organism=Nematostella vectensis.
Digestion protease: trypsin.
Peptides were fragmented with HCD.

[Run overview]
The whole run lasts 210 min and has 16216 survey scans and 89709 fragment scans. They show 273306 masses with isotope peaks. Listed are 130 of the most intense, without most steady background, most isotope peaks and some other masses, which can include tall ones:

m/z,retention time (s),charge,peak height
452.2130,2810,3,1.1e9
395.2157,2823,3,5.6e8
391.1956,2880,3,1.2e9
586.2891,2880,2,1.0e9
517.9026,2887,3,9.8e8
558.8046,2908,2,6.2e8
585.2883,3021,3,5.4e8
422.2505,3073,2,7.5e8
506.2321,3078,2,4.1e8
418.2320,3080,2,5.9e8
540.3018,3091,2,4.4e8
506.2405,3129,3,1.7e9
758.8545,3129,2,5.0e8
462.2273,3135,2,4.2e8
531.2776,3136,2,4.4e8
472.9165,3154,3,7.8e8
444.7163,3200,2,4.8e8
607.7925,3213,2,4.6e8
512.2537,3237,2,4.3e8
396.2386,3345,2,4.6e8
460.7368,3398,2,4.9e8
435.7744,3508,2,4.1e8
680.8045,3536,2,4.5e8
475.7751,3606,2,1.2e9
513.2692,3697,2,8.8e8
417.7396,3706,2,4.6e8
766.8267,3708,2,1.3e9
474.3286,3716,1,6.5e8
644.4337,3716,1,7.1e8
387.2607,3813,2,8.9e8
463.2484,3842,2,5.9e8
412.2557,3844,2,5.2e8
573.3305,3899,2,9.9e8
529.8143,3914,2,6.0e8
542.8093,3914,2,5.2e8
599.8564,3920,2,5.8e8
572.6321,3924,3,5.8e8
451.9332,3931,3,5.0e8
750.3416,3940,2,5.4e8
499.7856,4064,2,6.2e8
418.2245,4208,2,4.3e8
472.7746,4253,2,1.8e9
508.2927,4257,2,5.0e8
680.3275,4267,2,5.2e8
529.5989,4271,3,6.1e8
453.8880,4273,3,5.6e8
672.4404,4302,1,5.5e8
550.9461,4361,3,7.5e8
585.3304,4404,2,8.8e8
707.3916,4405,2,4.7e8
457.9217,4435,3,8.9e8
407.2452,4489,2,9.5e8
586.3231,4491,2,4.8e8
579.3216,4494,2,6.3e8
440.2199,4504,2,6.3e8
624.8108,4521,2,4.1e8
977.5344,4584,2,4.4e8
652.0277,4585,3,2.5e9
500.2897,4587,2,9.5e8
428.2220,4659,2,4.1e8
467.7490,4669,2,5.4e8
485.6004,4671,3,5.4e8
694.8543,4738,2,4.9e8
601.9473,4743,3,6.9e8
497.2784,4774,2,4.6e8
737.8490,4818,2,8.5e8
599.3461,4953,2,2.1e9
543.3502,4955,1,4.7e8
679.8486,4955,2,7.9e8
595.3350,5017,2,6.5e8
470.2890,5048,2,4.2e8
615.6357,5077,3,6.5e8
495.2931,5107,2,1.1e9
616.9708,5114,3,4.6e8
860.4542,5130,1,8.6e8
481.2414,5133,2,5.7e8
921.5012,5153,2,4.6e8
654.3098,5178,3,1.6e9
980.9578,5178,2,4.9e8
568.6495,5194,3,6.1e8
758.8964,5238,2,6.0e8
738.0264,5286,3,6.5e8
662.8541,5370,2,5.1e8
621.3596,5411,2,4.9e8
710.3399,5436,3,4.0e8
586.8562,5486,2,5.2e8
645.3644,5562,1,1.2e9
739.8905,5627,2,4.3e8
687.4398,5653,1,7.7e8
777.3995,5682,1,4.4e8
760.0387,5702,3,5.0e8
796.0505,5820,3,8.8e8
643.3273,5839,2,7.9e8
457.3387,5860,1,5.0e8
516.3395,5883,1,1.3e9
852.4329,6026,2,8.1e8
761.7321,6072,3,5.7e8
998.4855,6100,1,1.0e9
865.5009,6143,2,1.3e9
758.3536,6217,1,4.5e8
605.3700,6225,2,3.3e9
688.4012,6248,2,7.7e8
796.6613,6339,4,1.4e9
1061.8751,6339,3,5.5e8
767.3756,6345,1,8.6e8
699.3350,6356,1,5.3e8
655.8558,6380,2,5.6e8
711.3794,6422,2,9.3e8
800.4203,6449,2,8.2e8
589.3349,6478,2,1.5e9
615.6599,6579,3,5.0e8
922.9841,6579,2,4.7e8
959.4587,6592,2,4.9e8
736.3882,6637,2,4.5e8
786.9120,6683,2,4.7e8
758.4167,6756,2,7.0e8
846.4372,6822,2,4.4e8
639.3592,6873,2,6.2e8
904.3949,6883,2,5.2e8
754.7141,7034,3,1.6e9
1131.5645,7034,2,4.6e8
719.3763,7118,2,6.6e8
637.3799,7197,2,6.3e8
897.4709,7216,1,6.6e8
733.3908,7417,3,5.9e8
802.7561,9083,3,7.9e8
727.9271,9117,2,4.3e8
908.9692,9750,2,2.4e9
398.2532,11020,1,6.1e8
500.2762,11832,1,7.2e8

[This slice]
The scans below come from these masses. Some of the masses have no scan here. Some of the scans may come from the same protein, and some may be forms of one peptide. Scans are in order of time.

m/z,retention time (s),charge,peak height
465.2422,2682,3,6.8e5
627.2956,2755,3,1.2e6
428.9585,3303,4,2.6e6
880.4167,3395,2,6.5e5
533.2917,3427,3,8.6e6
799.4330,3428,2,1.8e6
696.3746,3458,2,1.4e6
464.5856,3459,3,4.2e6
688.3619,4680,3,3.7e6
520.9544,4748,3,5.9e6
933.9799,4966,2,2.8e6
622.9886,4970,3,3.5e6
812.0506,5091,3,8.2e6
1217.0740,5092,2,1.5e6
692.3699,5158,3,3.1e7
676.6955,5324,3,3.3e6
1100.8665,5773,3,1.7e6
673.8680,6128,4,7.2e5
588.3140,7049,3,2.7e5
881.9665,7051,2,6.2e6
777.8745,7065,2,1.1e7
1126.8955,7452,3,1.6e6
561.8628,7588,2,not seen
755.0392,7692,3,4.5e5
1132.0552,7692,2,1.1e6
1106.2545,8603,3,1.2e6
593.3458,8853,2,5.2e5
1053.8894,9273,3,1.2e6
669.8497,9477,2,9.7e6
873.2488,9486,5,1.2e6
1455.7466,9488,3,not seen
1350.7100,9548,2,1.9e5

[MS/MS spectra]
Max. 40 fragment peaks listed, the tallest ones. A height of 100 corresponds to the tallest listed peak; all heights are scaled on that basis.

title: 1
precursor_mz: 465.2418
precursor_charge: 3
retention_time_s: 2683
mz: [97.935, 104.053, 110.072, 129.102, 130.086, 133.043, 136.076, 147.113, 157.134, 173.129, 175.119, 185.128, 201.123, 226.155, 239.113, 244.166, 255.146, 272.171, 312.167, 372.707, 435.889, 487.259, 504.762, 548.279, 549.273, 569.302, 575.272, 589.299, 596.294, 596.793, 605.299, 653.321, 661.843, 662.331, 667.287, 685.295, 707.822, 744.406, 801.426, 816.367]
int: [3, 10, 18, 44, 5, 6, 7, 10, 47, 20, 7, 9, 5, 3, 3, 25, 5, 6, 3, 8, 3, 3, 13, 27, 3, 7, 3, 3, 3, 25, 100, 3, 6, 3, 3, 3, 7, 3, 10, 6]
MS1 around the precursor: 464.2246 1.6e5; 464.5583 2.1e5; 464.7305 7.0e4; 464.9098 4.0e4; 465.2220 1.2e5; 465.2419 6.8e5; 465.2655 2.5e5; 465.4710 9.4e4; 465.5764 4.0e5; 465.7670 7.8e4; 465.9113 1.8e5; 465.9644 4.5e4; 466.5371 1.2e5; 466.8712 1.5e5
Candidates:
1. ALNSSRPHC(+57.02)VPR, very high
Assignments:
immonium H	110.072
immonium C(cam)	133.043
a2	157.134
y1	175.119
b2	185.128
y2-NH3	255.146
y2	272.171
y8++	504.762
y9++	548.279
y10-H2O++	596.294
y10++	605.299
y11-NH3++	653.321
y11++	661.843

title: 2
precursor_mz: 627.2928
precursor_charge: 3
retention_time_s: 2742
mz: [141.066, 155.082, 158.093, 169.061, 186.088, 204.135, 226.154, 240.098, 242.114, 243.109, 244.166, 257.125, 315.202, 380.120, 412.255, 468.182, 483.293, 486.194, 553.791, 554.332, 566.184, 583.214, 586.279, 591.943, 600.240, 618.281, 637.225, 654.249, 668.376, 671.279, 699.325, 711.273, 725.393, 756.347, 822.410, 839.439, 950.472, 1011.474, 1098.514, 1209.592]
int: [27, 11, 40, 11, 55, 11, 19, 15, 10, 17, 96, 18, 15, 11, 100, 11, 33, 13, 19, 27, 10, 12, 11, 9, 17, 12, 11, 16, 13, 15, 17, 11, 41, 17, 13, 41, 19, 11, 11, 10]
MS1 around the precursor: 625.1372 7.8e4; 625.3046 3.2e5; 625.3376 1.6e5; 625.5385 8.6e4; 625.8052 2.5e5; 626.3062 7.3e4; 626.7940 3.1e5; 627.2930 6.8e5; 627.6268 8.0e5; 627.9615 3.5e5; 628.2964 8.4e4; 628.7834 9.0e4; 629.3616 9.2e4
Candidates:
1. NAADNNAGGQQNGNAAPAPK, very high
Assignments:
a2	158.093
b2-NH3	169.061
b2	186.088
y2-H2O	226.154
b3-NH3	240.098
int QN	243.109
y2	244.166
b3	257.125
y3	315.202
y4	412.255
b5-H2O	468.182
y5	483.293
b5	486.194
y6	554.332
b6-NH3	583.214
b6	600.240
b7-NH3	654.249
y7	668.376
b7	671.279
b8-NH3	711.273
y8	725.393
y9-NH3	822.410
y9	839.439
y10-NH3	950.472
y13	1209.592

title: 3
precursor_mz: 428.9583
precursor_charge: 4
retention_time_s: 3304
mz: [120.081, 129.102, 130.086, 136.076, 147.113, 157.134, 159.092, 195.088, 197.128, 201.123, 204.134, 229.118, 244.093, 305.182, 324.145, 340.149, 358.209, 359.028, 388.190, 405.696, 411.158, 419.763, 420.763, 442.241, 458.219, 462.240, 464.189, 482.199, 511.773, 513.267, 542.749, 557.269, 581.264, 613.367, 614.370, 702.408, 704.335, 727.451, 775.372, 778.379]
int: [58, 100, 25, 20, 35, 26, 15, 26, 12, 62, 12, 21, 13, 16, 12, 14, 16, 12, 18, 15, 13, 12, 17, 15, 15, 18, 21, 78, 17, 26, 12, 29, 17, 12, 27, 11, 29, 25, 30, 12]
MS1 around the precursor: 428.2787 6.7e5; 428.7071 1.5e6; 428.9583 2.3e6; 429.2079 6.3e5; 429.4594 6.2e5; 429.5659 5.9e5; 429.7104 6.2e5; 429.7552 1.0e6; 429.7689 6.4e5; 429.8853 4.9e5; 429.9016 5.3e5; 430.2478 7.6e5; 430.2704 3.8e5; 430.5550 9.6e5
Candidates:
1. GHTDAVQDLAFDHTGK via the M+1 peak, very high
Assignments:
immonium F	120.081
y1-H2O	129.102
y1-NH3	130.086
y1	147.113
b2	195.088
int DL-CO	201.123
y2	204.134
int DL	229.118
int QD	244.093
y3	305.182
y7++	388.190
b4	411.158
y4	442.241
b5-H2O	464.189
b5	482.199
y5	557.269
b6	581.264
y6	704.335
y7	775.372

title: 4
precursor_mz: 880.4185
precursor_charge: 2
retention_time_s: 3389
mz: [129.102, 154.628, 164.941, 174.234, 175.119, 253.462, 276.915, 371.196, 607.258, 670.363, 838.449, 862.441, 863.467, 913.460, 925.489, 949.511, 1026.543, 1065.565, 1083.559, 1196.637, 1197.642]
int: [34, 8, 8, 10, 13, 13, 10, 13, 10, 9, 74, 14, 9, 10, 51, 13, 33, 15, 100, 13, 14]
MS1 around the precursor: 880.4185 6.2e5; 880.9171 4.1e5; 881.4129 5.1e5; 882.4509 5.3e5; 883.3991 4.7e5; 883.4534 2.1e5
Candidates:
1. GDSTDSLGTSPAQAAAGPR via the M+1 peak, high
Assignments:
y1	175.119
y7	670.363
y9	838.449
y10	925.489
y11	1026.543
y12-H2O	1065.565
y12	1083.559
y13	1196.637
y13 isotope	1197.642

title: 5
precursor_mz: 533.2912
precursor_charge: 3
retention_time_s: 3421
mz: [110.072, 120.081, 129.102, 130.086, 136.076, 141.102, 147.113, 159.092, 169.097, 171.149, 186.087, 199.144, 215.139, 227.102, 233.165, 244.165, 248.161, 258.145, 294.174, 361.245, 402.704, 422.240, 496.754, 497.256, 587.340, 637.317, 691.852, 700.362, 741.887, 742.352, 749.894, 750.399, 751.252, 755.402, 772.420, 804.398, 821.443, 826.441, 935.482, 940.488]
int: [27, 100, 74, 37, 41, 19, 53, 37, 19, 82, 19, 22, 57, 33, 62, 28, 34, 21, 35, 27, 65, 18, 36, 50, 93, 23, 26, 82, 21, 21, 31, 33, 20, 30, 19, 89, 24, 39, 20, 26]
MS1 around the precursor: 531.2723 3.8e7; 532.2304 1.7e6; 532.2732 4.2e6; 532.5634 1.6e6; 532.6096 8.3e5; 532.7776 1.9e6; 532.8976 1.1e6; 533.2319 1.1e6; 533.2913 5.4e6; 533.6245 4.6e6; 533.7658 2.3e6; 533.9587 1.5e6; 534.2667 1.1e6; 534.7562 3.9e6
Candidates:
1. VVDRIDGANAPELTK, very high
Assignments:
y1-H2O	129.102
y1-NH3	130.086
int AP-CO	141.102
y1	147.113
int AP	169.097
a2	171.149
int AN	186.087
b2	199.144
int LT	215.139
int PE	227.102
y2	248.161
y5++	294.174
y3	361.245
b10-H2O++	497.256
y5	587.340
y13-NH3++	691.852
y13++	700.362
y14++	749.894
y14++ isotope	750.399
b7	755.402
y7	772.420
b8	826.441
b9	940.488

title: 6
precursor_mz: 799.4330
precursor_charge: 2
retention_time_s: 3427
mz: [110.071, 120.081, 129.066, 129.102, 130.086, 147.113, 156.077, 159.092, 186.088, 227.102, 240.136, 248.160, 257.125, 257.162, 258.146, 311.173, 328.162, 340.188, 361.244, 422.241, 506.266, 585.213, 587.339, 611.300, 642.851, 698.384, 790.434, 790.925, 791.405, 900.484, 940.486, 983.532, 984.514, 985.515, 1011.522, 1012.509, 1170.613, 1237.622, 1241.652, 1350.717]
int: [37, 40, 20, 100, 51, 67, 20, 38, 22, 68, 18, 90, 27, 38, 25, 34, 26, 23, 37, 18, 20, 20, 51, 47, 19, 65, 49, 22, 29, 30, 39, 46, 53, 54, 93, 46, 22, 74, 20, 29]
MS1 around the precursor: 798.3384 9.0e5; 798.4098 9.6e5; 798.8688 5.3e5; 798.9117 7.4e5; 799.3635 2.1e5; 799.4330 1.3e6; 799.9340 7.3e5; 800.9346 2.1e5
The same neutral mass as scan 5, at another charge and at about the same time. Recurring here: scan 5's b9, y1, y2, y3 and y5.
Candidates:
1. VVDRIDGANAPELTK, very high
Assignments:
int GA	129.066
y1-H2O	129.102
y1-NH3	130.086
y1	147.113
int AN	186.088
int PE	227.102
y2	248.160
int ANA	257.125
int PEL	340.188
y3	361.244
b10++	506.266
y5	587.339
y12++	642.851
b6	698.384
prec-H2O++	790.434
prec-NH3++	790.925
y9	900.484
b9	940.486
a10	983.532
b10	1011.522
b12	1237.622
b13	1350.717

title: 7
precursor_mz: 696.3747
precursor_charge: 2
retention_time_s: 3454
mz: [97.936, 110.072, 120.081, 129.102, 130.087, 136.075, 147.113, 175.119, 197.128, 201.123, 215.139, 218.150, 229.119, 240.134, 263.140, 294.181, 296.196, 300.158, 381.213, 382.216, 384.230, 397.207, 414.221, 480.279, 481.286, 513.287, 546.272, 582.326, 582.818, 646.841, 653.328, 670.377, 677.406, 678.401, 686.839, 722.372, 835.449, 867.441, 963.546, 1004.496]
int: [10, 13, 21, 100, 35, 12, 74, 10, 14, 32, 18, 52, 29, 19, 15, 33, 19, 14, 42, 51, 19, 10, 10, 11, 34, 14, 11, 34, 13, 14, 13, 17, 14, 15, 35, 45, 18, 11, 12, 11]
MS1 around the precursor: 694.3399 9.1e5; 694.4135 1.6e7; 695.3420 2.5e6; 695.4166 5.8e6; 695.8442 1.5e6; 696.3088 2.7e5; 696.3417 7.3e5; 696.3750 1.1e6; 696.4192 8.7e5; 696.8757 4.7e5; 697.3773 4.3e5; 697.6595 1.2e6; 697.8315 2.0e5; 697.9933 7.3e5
Candidates:
1. VEAEKLPEVSYK, very high
Assignments:
y1-H2O	129.102
y1-NH3	130.087
immonium Y	136.075
y1	147.113
a2	201.123
b2	229.119
b3	300.158
y3	397.207
y10++	582.326
y11++	646.841
b6	670.377
y6	722.372
y7	835.449
y8	963.546

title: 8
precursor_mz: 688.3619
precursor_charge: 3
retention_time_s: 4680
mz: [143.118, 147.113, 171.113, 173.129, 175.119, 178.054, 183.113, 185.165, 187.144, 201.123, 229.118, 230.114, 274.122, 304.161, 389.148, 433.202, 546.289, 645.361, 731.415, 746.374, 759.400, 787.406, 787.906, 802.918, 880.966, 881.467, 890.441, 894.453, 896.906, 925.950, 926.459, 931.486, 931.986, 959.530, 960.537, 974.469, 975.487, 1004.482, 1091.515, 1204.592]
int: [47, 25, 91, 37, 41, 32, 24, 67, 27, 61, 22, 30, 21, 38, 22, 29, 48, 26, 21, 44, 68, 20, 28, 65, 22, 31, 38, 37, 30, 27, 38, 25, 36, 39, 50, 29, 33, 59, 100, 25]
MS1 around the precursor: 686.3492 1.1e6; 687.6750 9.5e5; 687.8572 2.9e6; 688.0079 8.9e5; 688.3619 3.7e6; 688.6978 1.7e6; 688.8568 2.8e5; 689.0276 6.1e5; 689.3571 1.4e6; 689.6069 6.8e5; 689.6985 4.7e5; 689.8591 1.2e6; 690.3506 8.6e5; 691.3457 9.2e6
Candidates:
1. VTTGVIGDSASVKEEAVFPR via the M+1 peak, high
Assignments:
a2	173.129
y1	175.119
b2-H2O	183.113
b2	201.123
y14++	746.374
y15++	802.918
y17++	880.966
y17++ isotope	881.467
y18++	931.486
y18++ isotope	931.986

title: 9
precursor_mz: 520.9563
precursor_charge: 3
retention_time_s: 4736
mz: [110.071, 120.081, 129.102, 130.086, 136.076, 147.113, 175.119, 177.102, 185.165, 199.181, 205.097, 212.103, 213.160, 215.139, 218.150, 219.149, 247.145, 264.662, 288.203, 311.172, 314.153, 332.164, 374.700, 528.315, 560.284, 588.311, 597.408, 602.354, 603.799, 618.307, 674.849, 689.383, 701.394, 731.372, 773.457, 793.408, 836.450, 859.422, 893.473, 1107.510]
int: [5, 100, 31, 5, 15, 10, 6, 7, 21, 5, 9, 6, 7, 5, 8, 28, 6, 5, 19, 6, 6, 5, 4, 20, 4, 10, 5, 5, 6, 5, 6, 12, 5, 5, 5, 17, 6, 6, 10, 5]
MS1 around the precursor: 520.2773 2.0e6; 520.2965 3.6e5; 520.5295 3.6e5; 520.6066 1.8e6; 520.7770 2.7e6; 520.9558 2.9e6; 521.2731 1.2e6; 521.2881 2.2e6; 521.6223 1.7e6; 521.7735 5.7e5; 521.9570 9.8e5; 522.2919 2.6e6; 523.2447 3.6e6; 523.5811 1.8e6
Candidates:
1. VLLKDFGMEPNVAK, high
Assignments:
immonium F	120.081
y1-H2O	129.102
y1-NH3	130.086
y1	147.113
int FG-CO	177.102
a2	185.165
int FG	205.097
int PN	212.103
b2	213.160
y2	218.150
y5++	264.662
int PNV	311.172
y5	528.315
y11++	618.307
y12++	674.849
b7	773.457
y10	1107.510

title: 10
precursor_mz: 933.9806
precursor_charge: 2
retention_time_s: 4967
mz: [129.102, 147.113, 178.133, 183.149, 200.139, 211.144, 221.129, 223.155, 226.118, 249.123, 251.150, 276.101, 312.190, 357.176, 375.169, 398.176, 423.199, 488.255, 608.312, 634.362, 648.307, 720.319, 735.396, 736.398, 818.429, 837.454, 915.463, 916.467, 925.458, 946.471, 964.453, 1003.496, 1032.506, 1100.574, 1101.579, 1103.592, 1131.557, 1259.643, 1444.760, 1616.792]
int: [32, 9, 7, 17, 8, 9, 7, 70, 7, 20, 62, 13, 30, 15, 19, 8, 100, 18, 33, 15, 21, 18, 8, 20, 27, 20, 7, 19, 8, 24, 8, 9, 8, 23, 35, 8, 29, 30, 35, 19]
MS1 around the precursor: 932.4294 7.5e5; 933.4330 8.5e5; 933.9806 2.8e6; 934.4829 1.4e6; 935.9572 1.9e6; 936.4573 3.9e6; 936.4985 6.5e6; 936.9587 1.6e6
Candidates:
1. HIGDPQGLQGQKPITFM, very high
Assignments:
int PI-CO	183.149
int PI	211.144
int TF-CO	221.129
a2	223.155
int PQ	226.118
int TF	249.123
b2	251.150
int PIT	312.190
y3	398.176
b4	423.199
y5	608.312
b6	648.307
b14++	735.396
y6	736.398
b8	818.429
prec-NH3++	925.458
b9	946.471
b10	1003.496
y9-NH3	1032.506
b11	1131.557
b12	1259.643
y13	1444.760
y15	1616.792

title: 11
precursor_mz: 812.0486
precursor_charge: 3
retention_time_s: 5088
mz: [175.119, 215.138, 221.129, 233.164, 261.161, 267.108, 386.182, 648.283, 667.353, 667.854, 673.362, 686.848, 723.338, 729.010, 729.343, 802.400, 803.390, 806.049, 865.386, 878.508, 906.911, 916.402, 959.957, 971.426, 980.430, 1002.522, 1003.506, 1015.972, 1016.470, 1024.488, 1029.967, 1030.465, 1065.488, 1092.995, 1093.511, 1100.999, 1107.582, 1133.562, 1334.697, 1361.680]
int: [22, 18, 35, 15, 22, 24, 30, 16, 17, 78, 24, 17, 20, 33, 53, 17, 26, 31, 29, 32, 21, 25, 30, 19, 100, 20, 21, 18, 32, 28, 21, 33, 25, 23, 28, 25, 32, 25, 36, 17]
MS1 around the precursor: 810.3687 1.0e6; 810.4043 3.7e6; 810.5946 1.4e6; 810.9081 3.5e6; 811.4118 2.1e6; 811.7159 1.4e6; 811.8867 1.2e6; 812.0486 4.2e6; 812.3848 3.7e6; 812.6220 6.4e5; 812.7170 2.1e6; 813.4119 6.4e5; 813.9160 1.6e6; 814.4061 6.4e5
Candidates:
1. TFHEFFHDHQNDSLNLLYR via the M+1 peak, high
Assignments:
y1	175.119
a2	221.129
b3	386.182
y11++	686.848
y17+++	729.010
y17+++ isotope	729.343
prec-NH3+++	806.049
y7	878.508
y15++	959.957
y16-NH3++	1015.972
y16-NH3++ isotope	1016.470
y16++	1024.488
y17++	1092.995
y9	1107.582

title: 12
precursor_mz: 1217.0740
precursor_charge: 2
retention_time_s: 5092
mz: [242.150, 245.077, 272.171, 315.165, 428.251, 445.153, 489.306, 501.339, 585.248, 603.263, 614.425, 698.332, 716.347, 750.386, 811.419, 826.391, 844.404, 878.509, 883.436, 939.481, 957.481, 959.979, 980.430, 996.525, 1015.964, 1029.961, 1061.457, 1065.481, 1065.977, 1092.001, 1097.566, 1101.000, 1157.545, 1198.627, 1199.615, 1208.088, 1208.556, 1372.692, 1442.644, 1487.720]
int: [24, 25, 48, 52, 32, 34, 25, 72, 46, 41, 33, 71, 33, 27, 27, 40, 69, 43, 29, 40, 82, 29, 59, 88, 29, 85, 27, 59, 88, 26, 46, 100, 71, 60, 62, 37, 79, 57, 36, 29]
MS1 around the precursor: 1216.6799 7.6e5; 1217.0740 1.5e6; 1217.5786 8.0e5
Candidates:
1. TFHEFFHDHQNDSLNLLYR, low
Assignments:
int SLN	315.165
int SLNL	428.251
y7	878.509
y15++	959.979
y16-NH3++	1015.964
b8	1061.457
y18-H2O++	1157.545
prec-H2O++	1208.088
prec-NH3++	1208.556
y11	1372.692
y12	1487.720

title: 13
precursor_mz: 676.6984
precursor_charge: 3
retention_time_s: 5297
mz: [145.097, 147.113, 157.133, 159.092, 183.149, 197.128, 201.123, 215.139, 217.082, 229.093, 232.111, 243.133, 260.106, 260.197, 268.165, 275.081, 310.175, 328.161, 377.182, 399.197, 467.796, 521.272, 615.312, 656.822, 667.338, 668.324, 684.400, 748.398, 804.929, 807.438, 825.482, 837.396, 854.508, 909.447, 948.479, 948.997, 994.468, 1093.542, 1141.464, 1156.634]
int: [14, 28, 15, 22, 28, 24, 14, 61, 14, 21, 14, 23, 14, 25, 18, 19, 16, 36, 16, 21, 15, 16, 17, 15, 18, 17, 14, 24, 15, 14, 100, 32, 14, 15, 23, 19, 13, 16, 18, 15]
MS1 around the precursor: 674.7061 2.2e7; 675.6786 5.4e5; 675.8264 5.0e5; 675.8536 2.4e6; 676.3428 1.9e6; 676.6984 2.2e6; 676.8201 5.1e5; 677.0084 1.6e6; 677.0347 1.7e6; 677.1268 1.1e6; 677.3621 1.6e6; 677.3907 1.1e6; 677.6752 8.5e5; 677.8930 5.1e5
Candidates:
1. ELATSGELASMLPPKQDLK, high
Assignments:
y1	147.113
a2	215.139
b2	243.133
y2	260.197
y15++	807.438
y7	825.482
y10	1156.634

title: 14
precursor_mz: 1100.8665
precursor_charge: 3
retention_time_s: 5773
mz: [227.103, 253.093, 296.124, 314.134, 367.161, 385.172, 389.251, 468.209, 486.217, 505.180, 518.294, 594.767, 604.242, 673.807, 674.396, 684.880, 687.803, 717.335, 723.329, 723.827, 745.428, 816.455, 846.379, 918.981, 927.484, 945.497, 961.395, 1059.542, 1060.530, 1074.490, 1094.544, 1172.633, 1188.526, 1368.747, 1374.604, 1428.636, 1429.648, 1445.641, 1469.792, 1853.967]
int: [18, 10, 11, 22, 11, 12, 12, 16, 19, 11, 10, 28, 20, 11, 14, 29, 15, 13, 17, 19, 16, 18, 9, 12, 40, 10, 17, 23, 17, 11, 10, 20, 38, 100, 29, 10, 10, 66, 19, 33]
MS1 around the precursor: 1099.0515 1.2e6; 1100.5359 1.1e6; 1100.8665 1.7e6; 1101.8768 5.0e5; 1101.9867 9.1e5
Candidates:
1. DHDHVIEDLNWAPESATPVINEAAGVEGGKK via the M+2 peak, very high
Assignments:
int PE	227.103
b2	253.093
int PES-H2O	296.124
int PES	314.134
int APES	385.172
y4	389.251
int PESAT	486.217
b4	505.180
y5	518.294
b10++	594.767
b5	604.242
y7	674.396
y14++	684.880
b11++	687.803
b6	717.335
b12++	723.329
b12++ isotope	723.827
y8	745.428
y9	816.455
b7	846.379
y19-NH3++	918.981
y19++	927.484
y10	945.497
b8	961.395
y11	1059.542
b9	1074.490
prec-NH3+++	1094.544
y12	1172.633
b10	1188.526
y14	1368.747
b11	1374.604
b12-NH3	1428.636
b12-NH3 isotope	1429.648
b12	1445.641
y15	1469.792
y19	1853.967

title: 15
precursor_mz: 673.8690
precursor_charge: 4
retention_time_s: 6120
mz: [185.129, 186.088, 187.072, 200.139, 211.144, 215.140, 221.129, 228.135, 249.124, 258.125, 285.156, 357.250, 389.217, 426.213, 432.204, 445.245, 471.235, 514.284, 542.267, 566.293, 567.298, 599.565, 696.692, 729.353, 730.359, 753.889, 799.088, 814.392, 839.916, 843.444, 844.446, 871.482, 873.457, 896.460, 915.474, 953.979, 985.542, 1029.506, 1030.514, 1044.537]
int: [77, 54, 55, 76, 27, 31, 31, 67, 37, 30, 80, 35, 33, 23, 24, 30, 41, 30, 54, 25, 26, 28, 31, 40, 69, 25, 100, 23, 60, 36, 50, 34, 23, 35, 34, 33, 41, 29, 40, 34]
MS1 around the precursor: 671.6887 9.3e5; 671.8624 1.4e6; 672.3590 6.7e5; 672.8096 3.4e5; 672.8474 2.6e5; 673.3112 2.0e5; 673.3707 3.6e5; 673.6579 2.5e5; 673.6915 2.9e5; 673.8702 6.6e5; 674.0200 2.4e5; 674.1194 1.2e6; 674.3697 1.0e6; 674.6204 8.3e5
Candidates:
1. AILPPIPHIITSNQEHDSVC(+57.02)LPLK, low
Assignments:
b2	185.129
y3	357.250
y21++++	599.565
y18+++	696.692
y21+++	799.088
y14++	814.392
y18++	1044.537

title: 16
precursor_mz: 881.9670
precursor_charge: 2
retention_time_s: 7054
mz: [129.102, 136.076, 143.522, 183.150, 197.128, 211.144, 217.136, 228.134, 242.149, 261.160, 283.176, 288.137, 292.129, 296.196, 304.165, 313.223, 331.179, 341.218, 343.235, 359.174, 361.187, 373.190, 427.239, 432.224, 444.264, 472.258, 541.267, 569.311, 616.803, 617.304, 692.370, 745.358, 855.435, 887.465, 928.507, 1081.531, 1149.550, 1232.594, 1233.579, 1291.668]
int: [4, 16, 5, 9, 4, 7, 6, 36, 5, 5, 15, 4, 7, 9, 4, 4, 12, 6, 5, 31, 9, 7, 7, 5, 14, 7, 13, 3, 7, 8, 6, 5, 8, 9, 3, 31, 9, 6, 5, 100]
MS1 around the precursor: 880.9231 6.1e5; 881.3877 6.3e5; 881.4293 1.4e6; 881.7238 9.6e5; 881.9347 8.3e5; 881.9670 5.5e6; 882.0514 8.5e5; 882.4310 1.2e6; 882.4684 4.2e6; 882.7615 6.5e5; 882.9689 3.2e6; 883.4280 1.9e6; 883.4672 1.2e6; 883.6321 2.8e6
Candidates:
1. AGVMIPIPEYPLYSGR, high
Assignments:
immonium Y	136.076
int IP-CO	183.150
int IP	211.144
b3	228.134
int GVM	288.137
a4	331.179
b4	359.174
a5	444.264
b5	472.258
y9++	541.267
b6	569.311
y6	692.370
y7	855.435
y9	1081.531
y11	1291.668

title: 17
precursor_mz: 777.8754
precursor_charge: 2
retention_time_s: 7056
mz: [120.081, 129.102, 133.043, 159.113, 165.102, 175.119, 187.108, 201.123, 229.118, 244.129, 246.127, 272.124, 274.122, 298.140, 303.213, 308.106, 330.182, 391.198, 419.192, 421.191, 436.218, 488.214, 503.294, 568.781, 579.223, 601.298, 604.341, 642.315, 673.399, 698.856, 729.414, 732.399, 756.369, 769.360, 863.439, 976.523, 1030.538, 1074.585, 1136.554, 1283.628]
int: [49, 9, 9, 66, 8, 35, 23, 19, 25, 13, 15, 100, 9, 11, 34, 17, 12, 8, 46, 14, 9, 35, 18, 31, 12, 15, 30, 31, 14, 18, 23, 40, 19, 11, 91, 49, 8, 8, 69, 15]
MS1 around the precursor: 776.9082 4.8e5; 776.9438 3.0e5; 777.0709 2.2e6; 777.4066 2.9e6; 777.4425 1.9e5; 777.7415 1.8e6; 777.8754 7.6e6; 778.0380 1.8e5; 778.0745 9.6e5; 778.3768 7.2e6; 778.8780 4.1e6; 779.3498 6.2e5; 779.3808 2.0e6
Candidates: none found

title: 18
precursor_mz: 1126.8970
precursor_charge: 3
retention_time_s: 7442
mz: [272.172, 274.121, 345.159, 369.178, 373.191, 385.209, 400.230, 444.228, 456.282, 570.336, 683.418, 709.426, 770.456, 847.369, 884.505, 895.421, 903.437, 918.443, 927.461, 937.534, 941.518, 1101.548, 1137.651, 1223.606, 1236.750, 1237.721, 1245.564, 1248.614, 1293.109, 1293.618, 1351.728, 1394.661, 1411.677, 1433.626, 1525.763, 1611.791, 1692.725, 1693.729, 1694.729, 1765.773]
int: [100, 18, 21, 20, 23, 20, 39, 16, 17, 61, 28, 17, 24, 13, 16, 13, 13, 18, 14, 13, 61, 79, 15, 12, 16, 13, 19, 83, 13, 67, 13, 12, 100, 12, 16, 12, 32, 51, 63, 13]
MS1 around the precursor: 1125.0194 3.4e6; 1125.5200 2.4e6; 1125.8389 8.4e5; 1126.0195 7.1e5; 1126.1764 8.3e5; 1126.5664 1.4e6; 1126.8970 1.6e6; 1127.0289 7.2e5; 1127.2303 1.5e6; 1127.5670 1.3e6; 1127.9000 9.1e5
Candidates:
1. VKDLPGVDLSLVDGDQDSIYFC(+57.02)GNSLGLQPR via the M+1 peak, very high
Assignments:
y2	272.172
int PGVD	369.178
int GVDL	385.209
y3	400.230
b4	456.282
y5	570.336
y6	683.418
b7	709.426
y7	770.456
y8	884.505
b18++	927.461
b9	937.534
y9	941.518
y10	1101.548
b11	1137.651
y11	1248.614
y12-NH3	1394.661
y12	1411.677
y14	1611.791

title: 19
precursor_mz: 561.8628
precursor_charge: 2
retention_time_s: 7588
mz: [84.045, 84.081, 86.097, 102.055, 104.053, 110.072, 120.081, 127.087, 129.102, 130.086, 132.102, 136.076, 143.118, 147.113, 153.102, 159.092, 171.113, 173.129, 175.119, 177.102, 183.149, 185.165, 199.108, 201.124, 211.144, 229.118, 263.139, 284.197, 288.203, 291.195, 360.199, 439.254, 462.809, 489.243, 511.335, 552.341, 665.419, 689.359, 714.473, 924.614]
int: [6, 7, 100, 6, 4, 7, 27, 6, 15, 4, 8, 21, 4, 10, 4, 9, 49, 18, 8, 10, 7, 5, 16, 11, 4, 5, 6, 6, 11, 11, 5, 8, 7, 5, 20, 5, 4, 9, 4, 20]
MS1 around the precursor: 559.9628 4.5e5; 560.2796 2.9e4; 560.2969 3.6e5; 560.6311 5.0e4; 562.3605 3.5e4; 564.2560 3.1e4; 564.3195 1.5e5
Candidates:
1. TPPILDILLK, high
Assignments:
immonium K-NH3	84.081
immonium L/I	86.097
y1-H2O	129.102
y1-NH3	130.086
y1	147.113
a2	171.113
int PI-CO	183.149
b2	199.108
int LD-CO	201.124
int PI	211.144
int LD	229.118
int PILD	439.254
y8++	462.809
y9++	511.335
int PILDI	552.341
int PILDIL	665.419
y6	714.473
y8	924.614

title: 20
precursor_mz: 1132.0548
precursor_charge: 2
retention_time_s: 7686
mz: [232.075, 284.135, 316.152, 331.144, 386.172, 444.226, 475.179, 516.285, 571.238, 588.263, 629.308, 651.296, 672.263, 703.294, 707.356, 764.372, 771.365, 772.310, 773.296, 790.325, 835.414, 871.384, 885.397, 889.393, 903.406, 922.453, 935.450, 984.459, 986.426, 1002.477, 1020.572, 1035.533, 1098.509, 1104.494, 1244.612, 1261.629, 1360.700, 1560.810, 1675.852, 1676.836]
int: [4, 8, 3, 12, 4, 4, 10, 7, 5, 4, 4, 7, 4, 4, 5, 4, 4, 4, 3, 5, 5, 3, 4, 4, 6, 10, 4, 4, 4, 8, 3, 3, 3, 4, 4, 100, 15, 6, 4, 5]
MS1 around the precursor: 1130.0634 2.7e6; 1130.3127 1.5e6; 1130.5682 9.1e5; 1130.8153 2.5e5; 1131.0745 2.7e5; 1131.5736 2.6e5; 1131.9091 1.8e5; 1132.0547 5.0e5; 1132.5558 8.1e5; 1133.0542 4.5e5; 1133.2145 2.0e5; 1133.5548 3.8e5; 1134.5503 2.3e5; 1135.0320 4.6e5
Candidates:
1. IDSSNADSLVPEISALC(+57.02)C(+57.02)LAK, very high
Assignments:
b3	316.152
b6-NH3	571.238
b6	588.263
y5	651.296
b7	703.294
y6	764.372
b8-H2O	772.310
b8-NH3	773.296
b8	790.325
y7	835.414
b9-H2O	885.397
b9	903.406
y8	922.453
b10-H2O	984.459
b10	1002.477
y9	1035.533
y11-NH3	1244.612
y11	1261.629
y12	1360.700
y14	1560.810
y15	1675.852

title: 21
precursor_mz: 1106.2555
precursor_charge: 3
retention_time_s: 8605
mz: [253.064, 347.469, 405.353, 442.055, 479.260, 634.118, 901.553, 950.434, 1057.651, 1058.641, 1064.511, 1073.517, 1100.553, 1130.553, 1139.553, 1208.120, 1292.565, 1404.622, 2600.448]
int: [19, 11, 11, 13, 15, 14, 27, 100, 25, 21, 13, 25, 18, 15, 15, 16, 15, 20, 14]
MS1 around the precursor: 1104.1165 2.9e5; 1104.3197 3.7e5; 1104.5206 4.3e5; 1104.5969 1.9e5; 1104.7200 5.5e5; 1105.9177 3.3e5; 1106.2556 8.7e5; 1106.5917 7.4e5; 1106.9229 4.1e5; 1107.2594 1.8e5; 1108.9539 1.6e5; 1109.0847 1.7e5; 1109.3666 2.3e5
Candidates:
1. RMEETGTELDELLEEEKLIGVPLLVFANK via the M+1 peak, low
Assignments:
y4	479.260
y8	901.553
y10	1057.651
b18-H2O++	1064.511
b18++	1073.517
b21++	1208.120
b12	1404.622

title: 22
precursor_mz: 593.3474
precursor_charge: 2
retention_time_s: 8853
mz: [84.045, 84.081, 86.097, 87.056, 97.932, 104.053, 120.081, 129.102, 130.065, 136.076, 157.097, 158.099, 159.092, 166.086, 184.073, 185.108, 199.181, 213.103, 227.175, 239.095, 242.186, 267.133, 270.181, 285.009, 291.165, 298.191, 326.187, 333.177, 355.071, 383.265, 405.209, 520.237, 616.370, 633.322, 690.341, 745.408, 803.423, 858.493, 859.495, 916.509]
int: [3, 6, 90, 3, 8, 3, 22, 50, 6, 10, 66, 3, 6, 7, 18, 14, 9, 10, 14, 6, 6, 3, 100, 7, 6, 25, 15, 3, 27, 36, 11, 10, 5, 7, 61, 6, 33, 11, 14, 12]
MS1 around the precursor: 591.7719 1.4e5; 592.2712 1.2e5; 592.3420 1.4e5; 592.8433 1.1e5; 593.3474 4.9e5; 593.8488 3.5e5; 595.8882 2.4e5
Candidates:
1. (+43.01)-ILLLGLDNSGK, high
Assignments:
immonium K-NH3	84.081
immonium L/I	86.097
immonium N	87.056
a1	129.102
b1	157.097
b1 isotope	158.099
int LL-CO	199.181
int LL	227.175
a2	242.186
b2	270.181
y3	291.165
b3	383.265
y4	405.209
y5	520.237
y6	633.322
y7	690.341
y8	803.423
y9	916.509

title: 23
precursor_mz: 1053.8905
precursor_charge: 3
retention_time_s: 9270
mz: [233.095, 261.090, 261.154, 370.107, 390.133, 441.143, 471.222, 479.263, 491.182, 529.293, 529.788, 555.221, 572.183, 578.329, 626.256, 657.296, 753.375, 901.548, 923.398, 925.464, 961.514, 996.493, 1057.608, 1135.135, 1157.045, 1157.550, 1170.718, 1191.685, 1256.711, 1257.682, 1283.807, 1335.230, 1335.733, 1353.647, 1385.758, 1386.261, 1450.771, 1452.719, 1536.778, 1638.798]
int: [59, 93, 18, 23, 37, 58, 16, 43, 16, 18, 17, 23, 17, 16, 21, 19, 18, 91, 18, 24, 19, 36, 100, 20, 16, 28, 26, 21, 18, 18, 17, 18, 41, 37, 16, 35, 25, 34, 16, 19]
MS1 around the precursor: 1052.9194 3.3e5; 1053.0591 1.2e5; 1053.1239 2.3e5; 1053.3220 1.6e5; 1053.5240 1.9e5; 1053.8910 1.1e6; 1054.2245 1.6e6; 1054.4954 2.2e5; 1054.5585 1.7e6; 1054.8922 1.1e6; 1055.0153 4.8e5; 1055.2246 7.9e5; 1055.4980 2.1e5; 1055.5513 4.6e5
Candidates:
1. MEETGTELDELLEEEKLIGVPLLVFANK, high
Assignments:
a2	233.095
b2	261.090
y2	261.154
b3	390.133
y4	479.263
b4	491.182
y5	578.329
y8	901.548
y20++	1135.135
y11	1170.718
y21++	1191.685
y12	1283.807
y24++	1335.230
y24++ isotope	1335.733
y25++	1385.758
y25++ isotope	1386.261

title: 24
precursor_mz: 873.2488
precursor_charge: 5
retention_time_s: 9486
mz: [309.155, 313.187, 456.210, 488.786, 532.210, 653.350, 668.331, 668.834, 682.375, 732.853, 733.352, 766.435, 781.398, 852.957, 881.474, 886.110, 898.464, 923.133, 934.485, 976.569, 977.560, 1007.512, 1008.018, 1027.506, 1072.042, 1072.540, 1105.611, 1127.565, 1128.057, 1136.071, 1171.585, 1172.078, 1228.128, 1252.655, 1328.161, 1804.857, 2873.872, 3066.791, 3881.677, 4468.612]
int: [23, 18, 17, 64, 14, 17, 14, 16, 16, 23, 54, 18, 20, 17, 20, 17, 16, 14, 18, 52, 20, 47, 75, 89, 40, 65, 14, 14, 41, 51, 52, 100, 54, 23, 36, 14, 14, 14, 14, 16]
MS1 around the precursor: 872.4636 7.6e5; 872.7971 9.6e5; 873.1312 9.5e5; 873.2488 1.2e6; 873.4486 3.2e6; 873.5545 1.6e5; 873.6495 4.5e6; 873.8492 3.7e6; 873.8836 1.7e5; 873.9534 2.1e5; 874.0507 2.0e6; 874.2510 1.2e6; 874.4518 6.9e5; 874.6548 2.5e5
Candidates:
1. VILQGSGDQEPQTELIAQLAQEFYNSHLFEPLLNNLHR, high
Assignments:
int IAQ	313.187
int EPQT	456.210
y8++	488.786
y5	653.350
int PQTELI	682.375
y6	766.435
y19+++	781.398
b9	898.464
y8	976.569
y16++	1007.512
y16++ isotope	1008.018
b10	1027.506
y17++	1072.042
y17++ isotope	1072.540
y9	1105.611
y18-NH3++	1127.565
y18++	1136.071
y19++	1171.585
y19++ isotope	1172.078
y20++	1228.128

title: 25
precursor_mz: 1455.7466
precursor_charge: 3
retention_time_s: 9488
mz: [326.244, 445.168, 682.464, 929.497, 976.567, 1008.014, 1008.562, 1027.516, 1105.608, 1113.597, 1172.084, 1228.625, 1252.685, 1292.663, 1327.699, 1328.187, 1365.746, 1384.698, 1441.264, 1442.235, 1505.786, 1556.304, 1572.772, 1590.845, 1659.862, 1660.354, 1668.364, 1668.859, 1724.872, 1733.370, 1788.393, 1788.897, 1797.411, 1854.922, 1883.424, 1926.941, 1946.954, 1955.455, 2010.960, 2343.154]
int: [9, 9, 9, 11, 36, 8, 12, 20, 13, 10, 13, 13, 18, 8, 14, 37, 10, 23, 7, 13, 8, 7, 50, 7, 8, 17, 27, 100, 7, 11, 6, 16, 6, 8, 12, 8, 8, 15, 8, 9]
Candidates:
1. VILQGSGDQEPQTELIAQLAQEFYN(+0.98)SHLFEPLLNNLHR via the M+2 peak, high
Assignments:
b3	326.244
y8	976.567
y16++	1008.014
b10	1027.516
y9	1105.608
y19++	1172.084
y20++	1228.625
y10	1252.685
y21++	1292.663
y22++	1328.187
y11	1365.746
y23++	1384.698
y24++	1441.264
y25++	1505.786
y26++	1556.304
y28-H2O++	1659.862
y28-NH3++	1660.354
y28++	1668.859
y29-NH3++	1724.872
y29++	1733.370
y30-H2O++	1788.393
y30-NH3++	1788.897
y30++	1797.411
y31++	1854.922
y32++	1883.424
y33++	1926.941
y34-NH3++	1946.954
y34++	1955.455
y35-NH3++	2010.960
y19	2343.154

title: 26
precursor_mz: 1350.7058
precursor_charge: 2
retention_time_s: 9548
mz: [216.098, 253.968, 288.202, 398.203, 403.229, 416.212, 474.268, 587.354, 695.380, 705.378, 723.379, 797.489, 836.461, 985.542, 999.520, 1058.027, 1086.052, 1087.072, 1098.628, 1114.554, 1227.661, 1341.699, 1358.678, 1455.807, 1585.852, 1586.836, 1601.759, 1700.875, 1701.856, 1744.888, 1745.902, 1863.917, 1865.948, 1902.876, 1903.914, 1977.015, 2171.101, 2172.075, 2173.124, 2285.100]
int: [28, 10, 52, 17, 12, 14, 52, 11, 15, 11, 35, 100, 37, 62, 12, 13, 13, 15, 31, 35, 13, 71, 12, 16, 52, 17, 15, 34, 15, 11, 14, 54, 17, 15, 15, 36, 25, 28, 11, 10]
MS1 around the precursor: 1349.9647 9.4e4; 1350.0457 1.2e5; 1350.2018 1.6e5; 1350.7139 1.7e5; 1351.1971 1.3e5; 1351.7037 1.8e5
Candidates:
1. TNLSIGHLYDMLNELGMPLIADRL via the M+1 peak, very high
Assignments:
b2	216.098
y2	288.202
b4-H2O	398.203
y3	403.229
b4	416.212
y4	474.268
y5	587.354
a7	695.380
b7-H2O	705.378
b7	723.379
y7	797.489
b8	836.461
y9	985.542
b9	999.520
y19++	1086.052
y10	1098.628
b10	1114.554
y11	1227.661
y12	1341.699
b12	1358.678
y14	1585.852
b14	1601.759
y15	1700.875
y16	1863.917
b17	1902.876
y17	1977.015
y19	2171.101

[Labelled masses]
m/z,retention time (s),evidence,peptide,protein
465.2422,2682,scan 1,ALNSSRPHC(+57.02)VPR,alanine transaminase (A7SLG7)
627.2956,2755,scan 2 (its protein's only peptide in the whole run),NAADNNAGGQQNGNAAPAPK,Replication protein A subunit (A7SJL0) (rests on one peptide)
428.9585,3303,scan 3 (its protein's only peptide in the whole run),GHTDAVQDLAFDHTGK via the M+1 peak,v1g242515 (rests on one peptide)
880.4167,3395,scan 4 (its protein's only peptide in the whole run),GDSTDSLGTSPAQAAAGPR via the M+1 peak,Uncharacterized protein (A7SNK8) (rests on one peptide)
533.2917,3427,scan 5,VVDRIDGANAPELTK,Thioredoxin domain-containing protein (A7RQK5)
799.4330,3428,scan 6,VVDRIDGANAPELTK,Thioredoxin domain-containing protein (A7RQK5)
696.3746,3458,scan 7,VEAEKLPEVSYK,Thioredoxin domain-containing protein (A7RQK5)
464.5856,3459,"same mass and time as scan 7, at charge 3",VEAEKLPEVSYK,Thioredoxin domain-containing protein (A7RQK5)
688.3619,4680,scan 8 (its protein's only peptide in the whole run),VTTGVIGDSASVKEEAVFPR via the M+1 peak,Uncharacterized protein (A7SNK8) (rests on one peptide)
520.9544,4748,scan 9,VLLKDFGMEPNVAK,Uncharacterized protein (A7SU74)
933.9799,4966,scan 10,HIGDPQGLQGQKPITFM,alanine transaminase (A7SLG7)
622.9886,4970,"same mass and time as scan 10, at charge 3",HIGDPQGLQGQKPITFM,alanine transaminase (A7SLG7)
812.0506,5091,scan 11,TFHEFFHDHQNDSLNLLYR via the M+1 peak,mRNA (guanine-N(7))-methyltransferase (A7S6Z4)
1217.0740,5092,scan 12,TFHEFFHDHQNDSLNLLYR (uncertain),"mRNA (guanine-N(7))-methyltransferase (A7S6Z4), if the peptide is right"
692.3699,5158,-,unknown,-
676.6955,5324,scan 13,ELATSGELASMLPPKQDLK,Thioredoxin domain-containing protein (A7RQK5)
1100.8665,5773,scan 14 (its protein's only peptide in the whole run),DHDHVIEDLNWAPESATPVINEAAGVEGGKK via the M+2 peak,v1g242515 (rests on one peptide)
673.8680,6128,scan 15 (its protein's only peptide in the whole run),AILPPIPHIITSNQEHDSVC(+57.02)LPLK (uncertain),"Selenocysteine lyase (A7T075), if the peptide is right (rests on one peptide)"
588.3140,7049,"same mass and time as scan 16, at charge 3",AGVMIPIPEYPLYSGR,alanine transaminase (A7SLG7)
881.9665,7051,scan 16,AGVMIPIPEYPLYSGR,alanine transaminase (A7SLG7)
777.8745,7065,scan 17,unknown,-
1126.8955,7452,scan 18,VKDLPGVDLSLVDGDQDSIYFC(+57.02)GNSLGLQPR via the M+1 peak,kynu
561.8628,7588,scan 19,TPPILDILLK,Mo25-like protein (A7S5R7)
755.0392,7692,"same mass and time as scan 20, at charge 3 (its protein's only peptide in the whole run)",IDSSNADSLVPEISALC(+57.02)C(+57.02)LAK,Synembryn-A (A7RRI1) (rests on one peptide)
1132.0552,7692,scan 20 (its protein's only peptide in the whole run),IDSSNADSLVPEISALC(+57.02)C(+57.02)LAK,Synembryn-A (A7RRI1) (rests on one peptide)
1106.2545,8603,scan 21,RMEETGTELDELLEEEKLIGVPLLVFANK via the M+1 peak (uncertain),"ADP-ribosylation factor-like protein 3 (A7SVC4), if the peptide is right"
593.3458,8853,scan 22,(+43.01)-ILLLGLDNSGK,ADP-ribosylation factor-like protein 3 (A7SVC4)
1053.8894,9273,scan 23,MEETGTELDELLEEEKLIGVPLLVFANK,ADP-ribosylation factor-like protein 3 (A7SVC4)
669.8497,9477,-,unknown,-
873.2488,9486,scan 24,VILQGSGDQEPQTELIAQLAQEFYNSHLFEPLLNNLHR,Mo25-like protein (A7S5R7)
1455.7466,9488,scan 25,VILQGSGDQEPQTELIAQLAQEFYN(+0.98)SHLFEPLLNNLHR via the M+2 peak,Mo25-like protein (A7S5R7)
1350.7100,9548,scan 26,TNLSIGHLYDMLNELGMPLIADRL via the M+1 peak,Uncharacterized protein (A7SU74)

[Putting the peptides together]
- Scans 1, 10 and 16: 3 peptides of alanine transaminase (NEMVEDRAFT_v1g235651, A7SLG7). These scans cover residues 60-76, 175-190 and 219-230 of its 491 residues.
- Scans 3 and 14: 2 peptides of Lissencephaly-1 homolog (v1g242515, A7S338). These scans cover residues 146-161 and 272-302 of its 409 residues.
- Scans 4 and 8: 2 peptides of Uncharacterized protein (NEMVEDRAFT_v1g214998, A7SNK8). These scans cover residues 368-387 and 741-759 of its 1867 residues.
- Scans 5, 6, 7 and 13: 3 peptides of Thioredoxin domain-containing protein (NEMVEDRAFT_v1g89807, A7RQK5). These scans cover residues 36-47, 64-78 and 186-204 of its 303 residues.
- Scans 9 and 26: 2 peptides of Uncharacterized protein (NEMVEDRAFT_v1g247432, A7SU74). These scans cover residues 196-209 and 417-440 of its 440 residues.
- Scans 19, 24 and 25: 2 peptides of Mo25-like protein (NEMVEDRAFT_v1g185991, A7S5R7). These scans cover residues 51-88 and 287-296 of its 335 residues.
- Scans 22 and 23: 2 peptides of ADP-ribosylation factor-like protein 3 (NEMVEDRAFT_v1g218041, A7SVC4). These scans cover residues 20-30 and 101-128 of its 181 residues. Scan 21 may belong here too.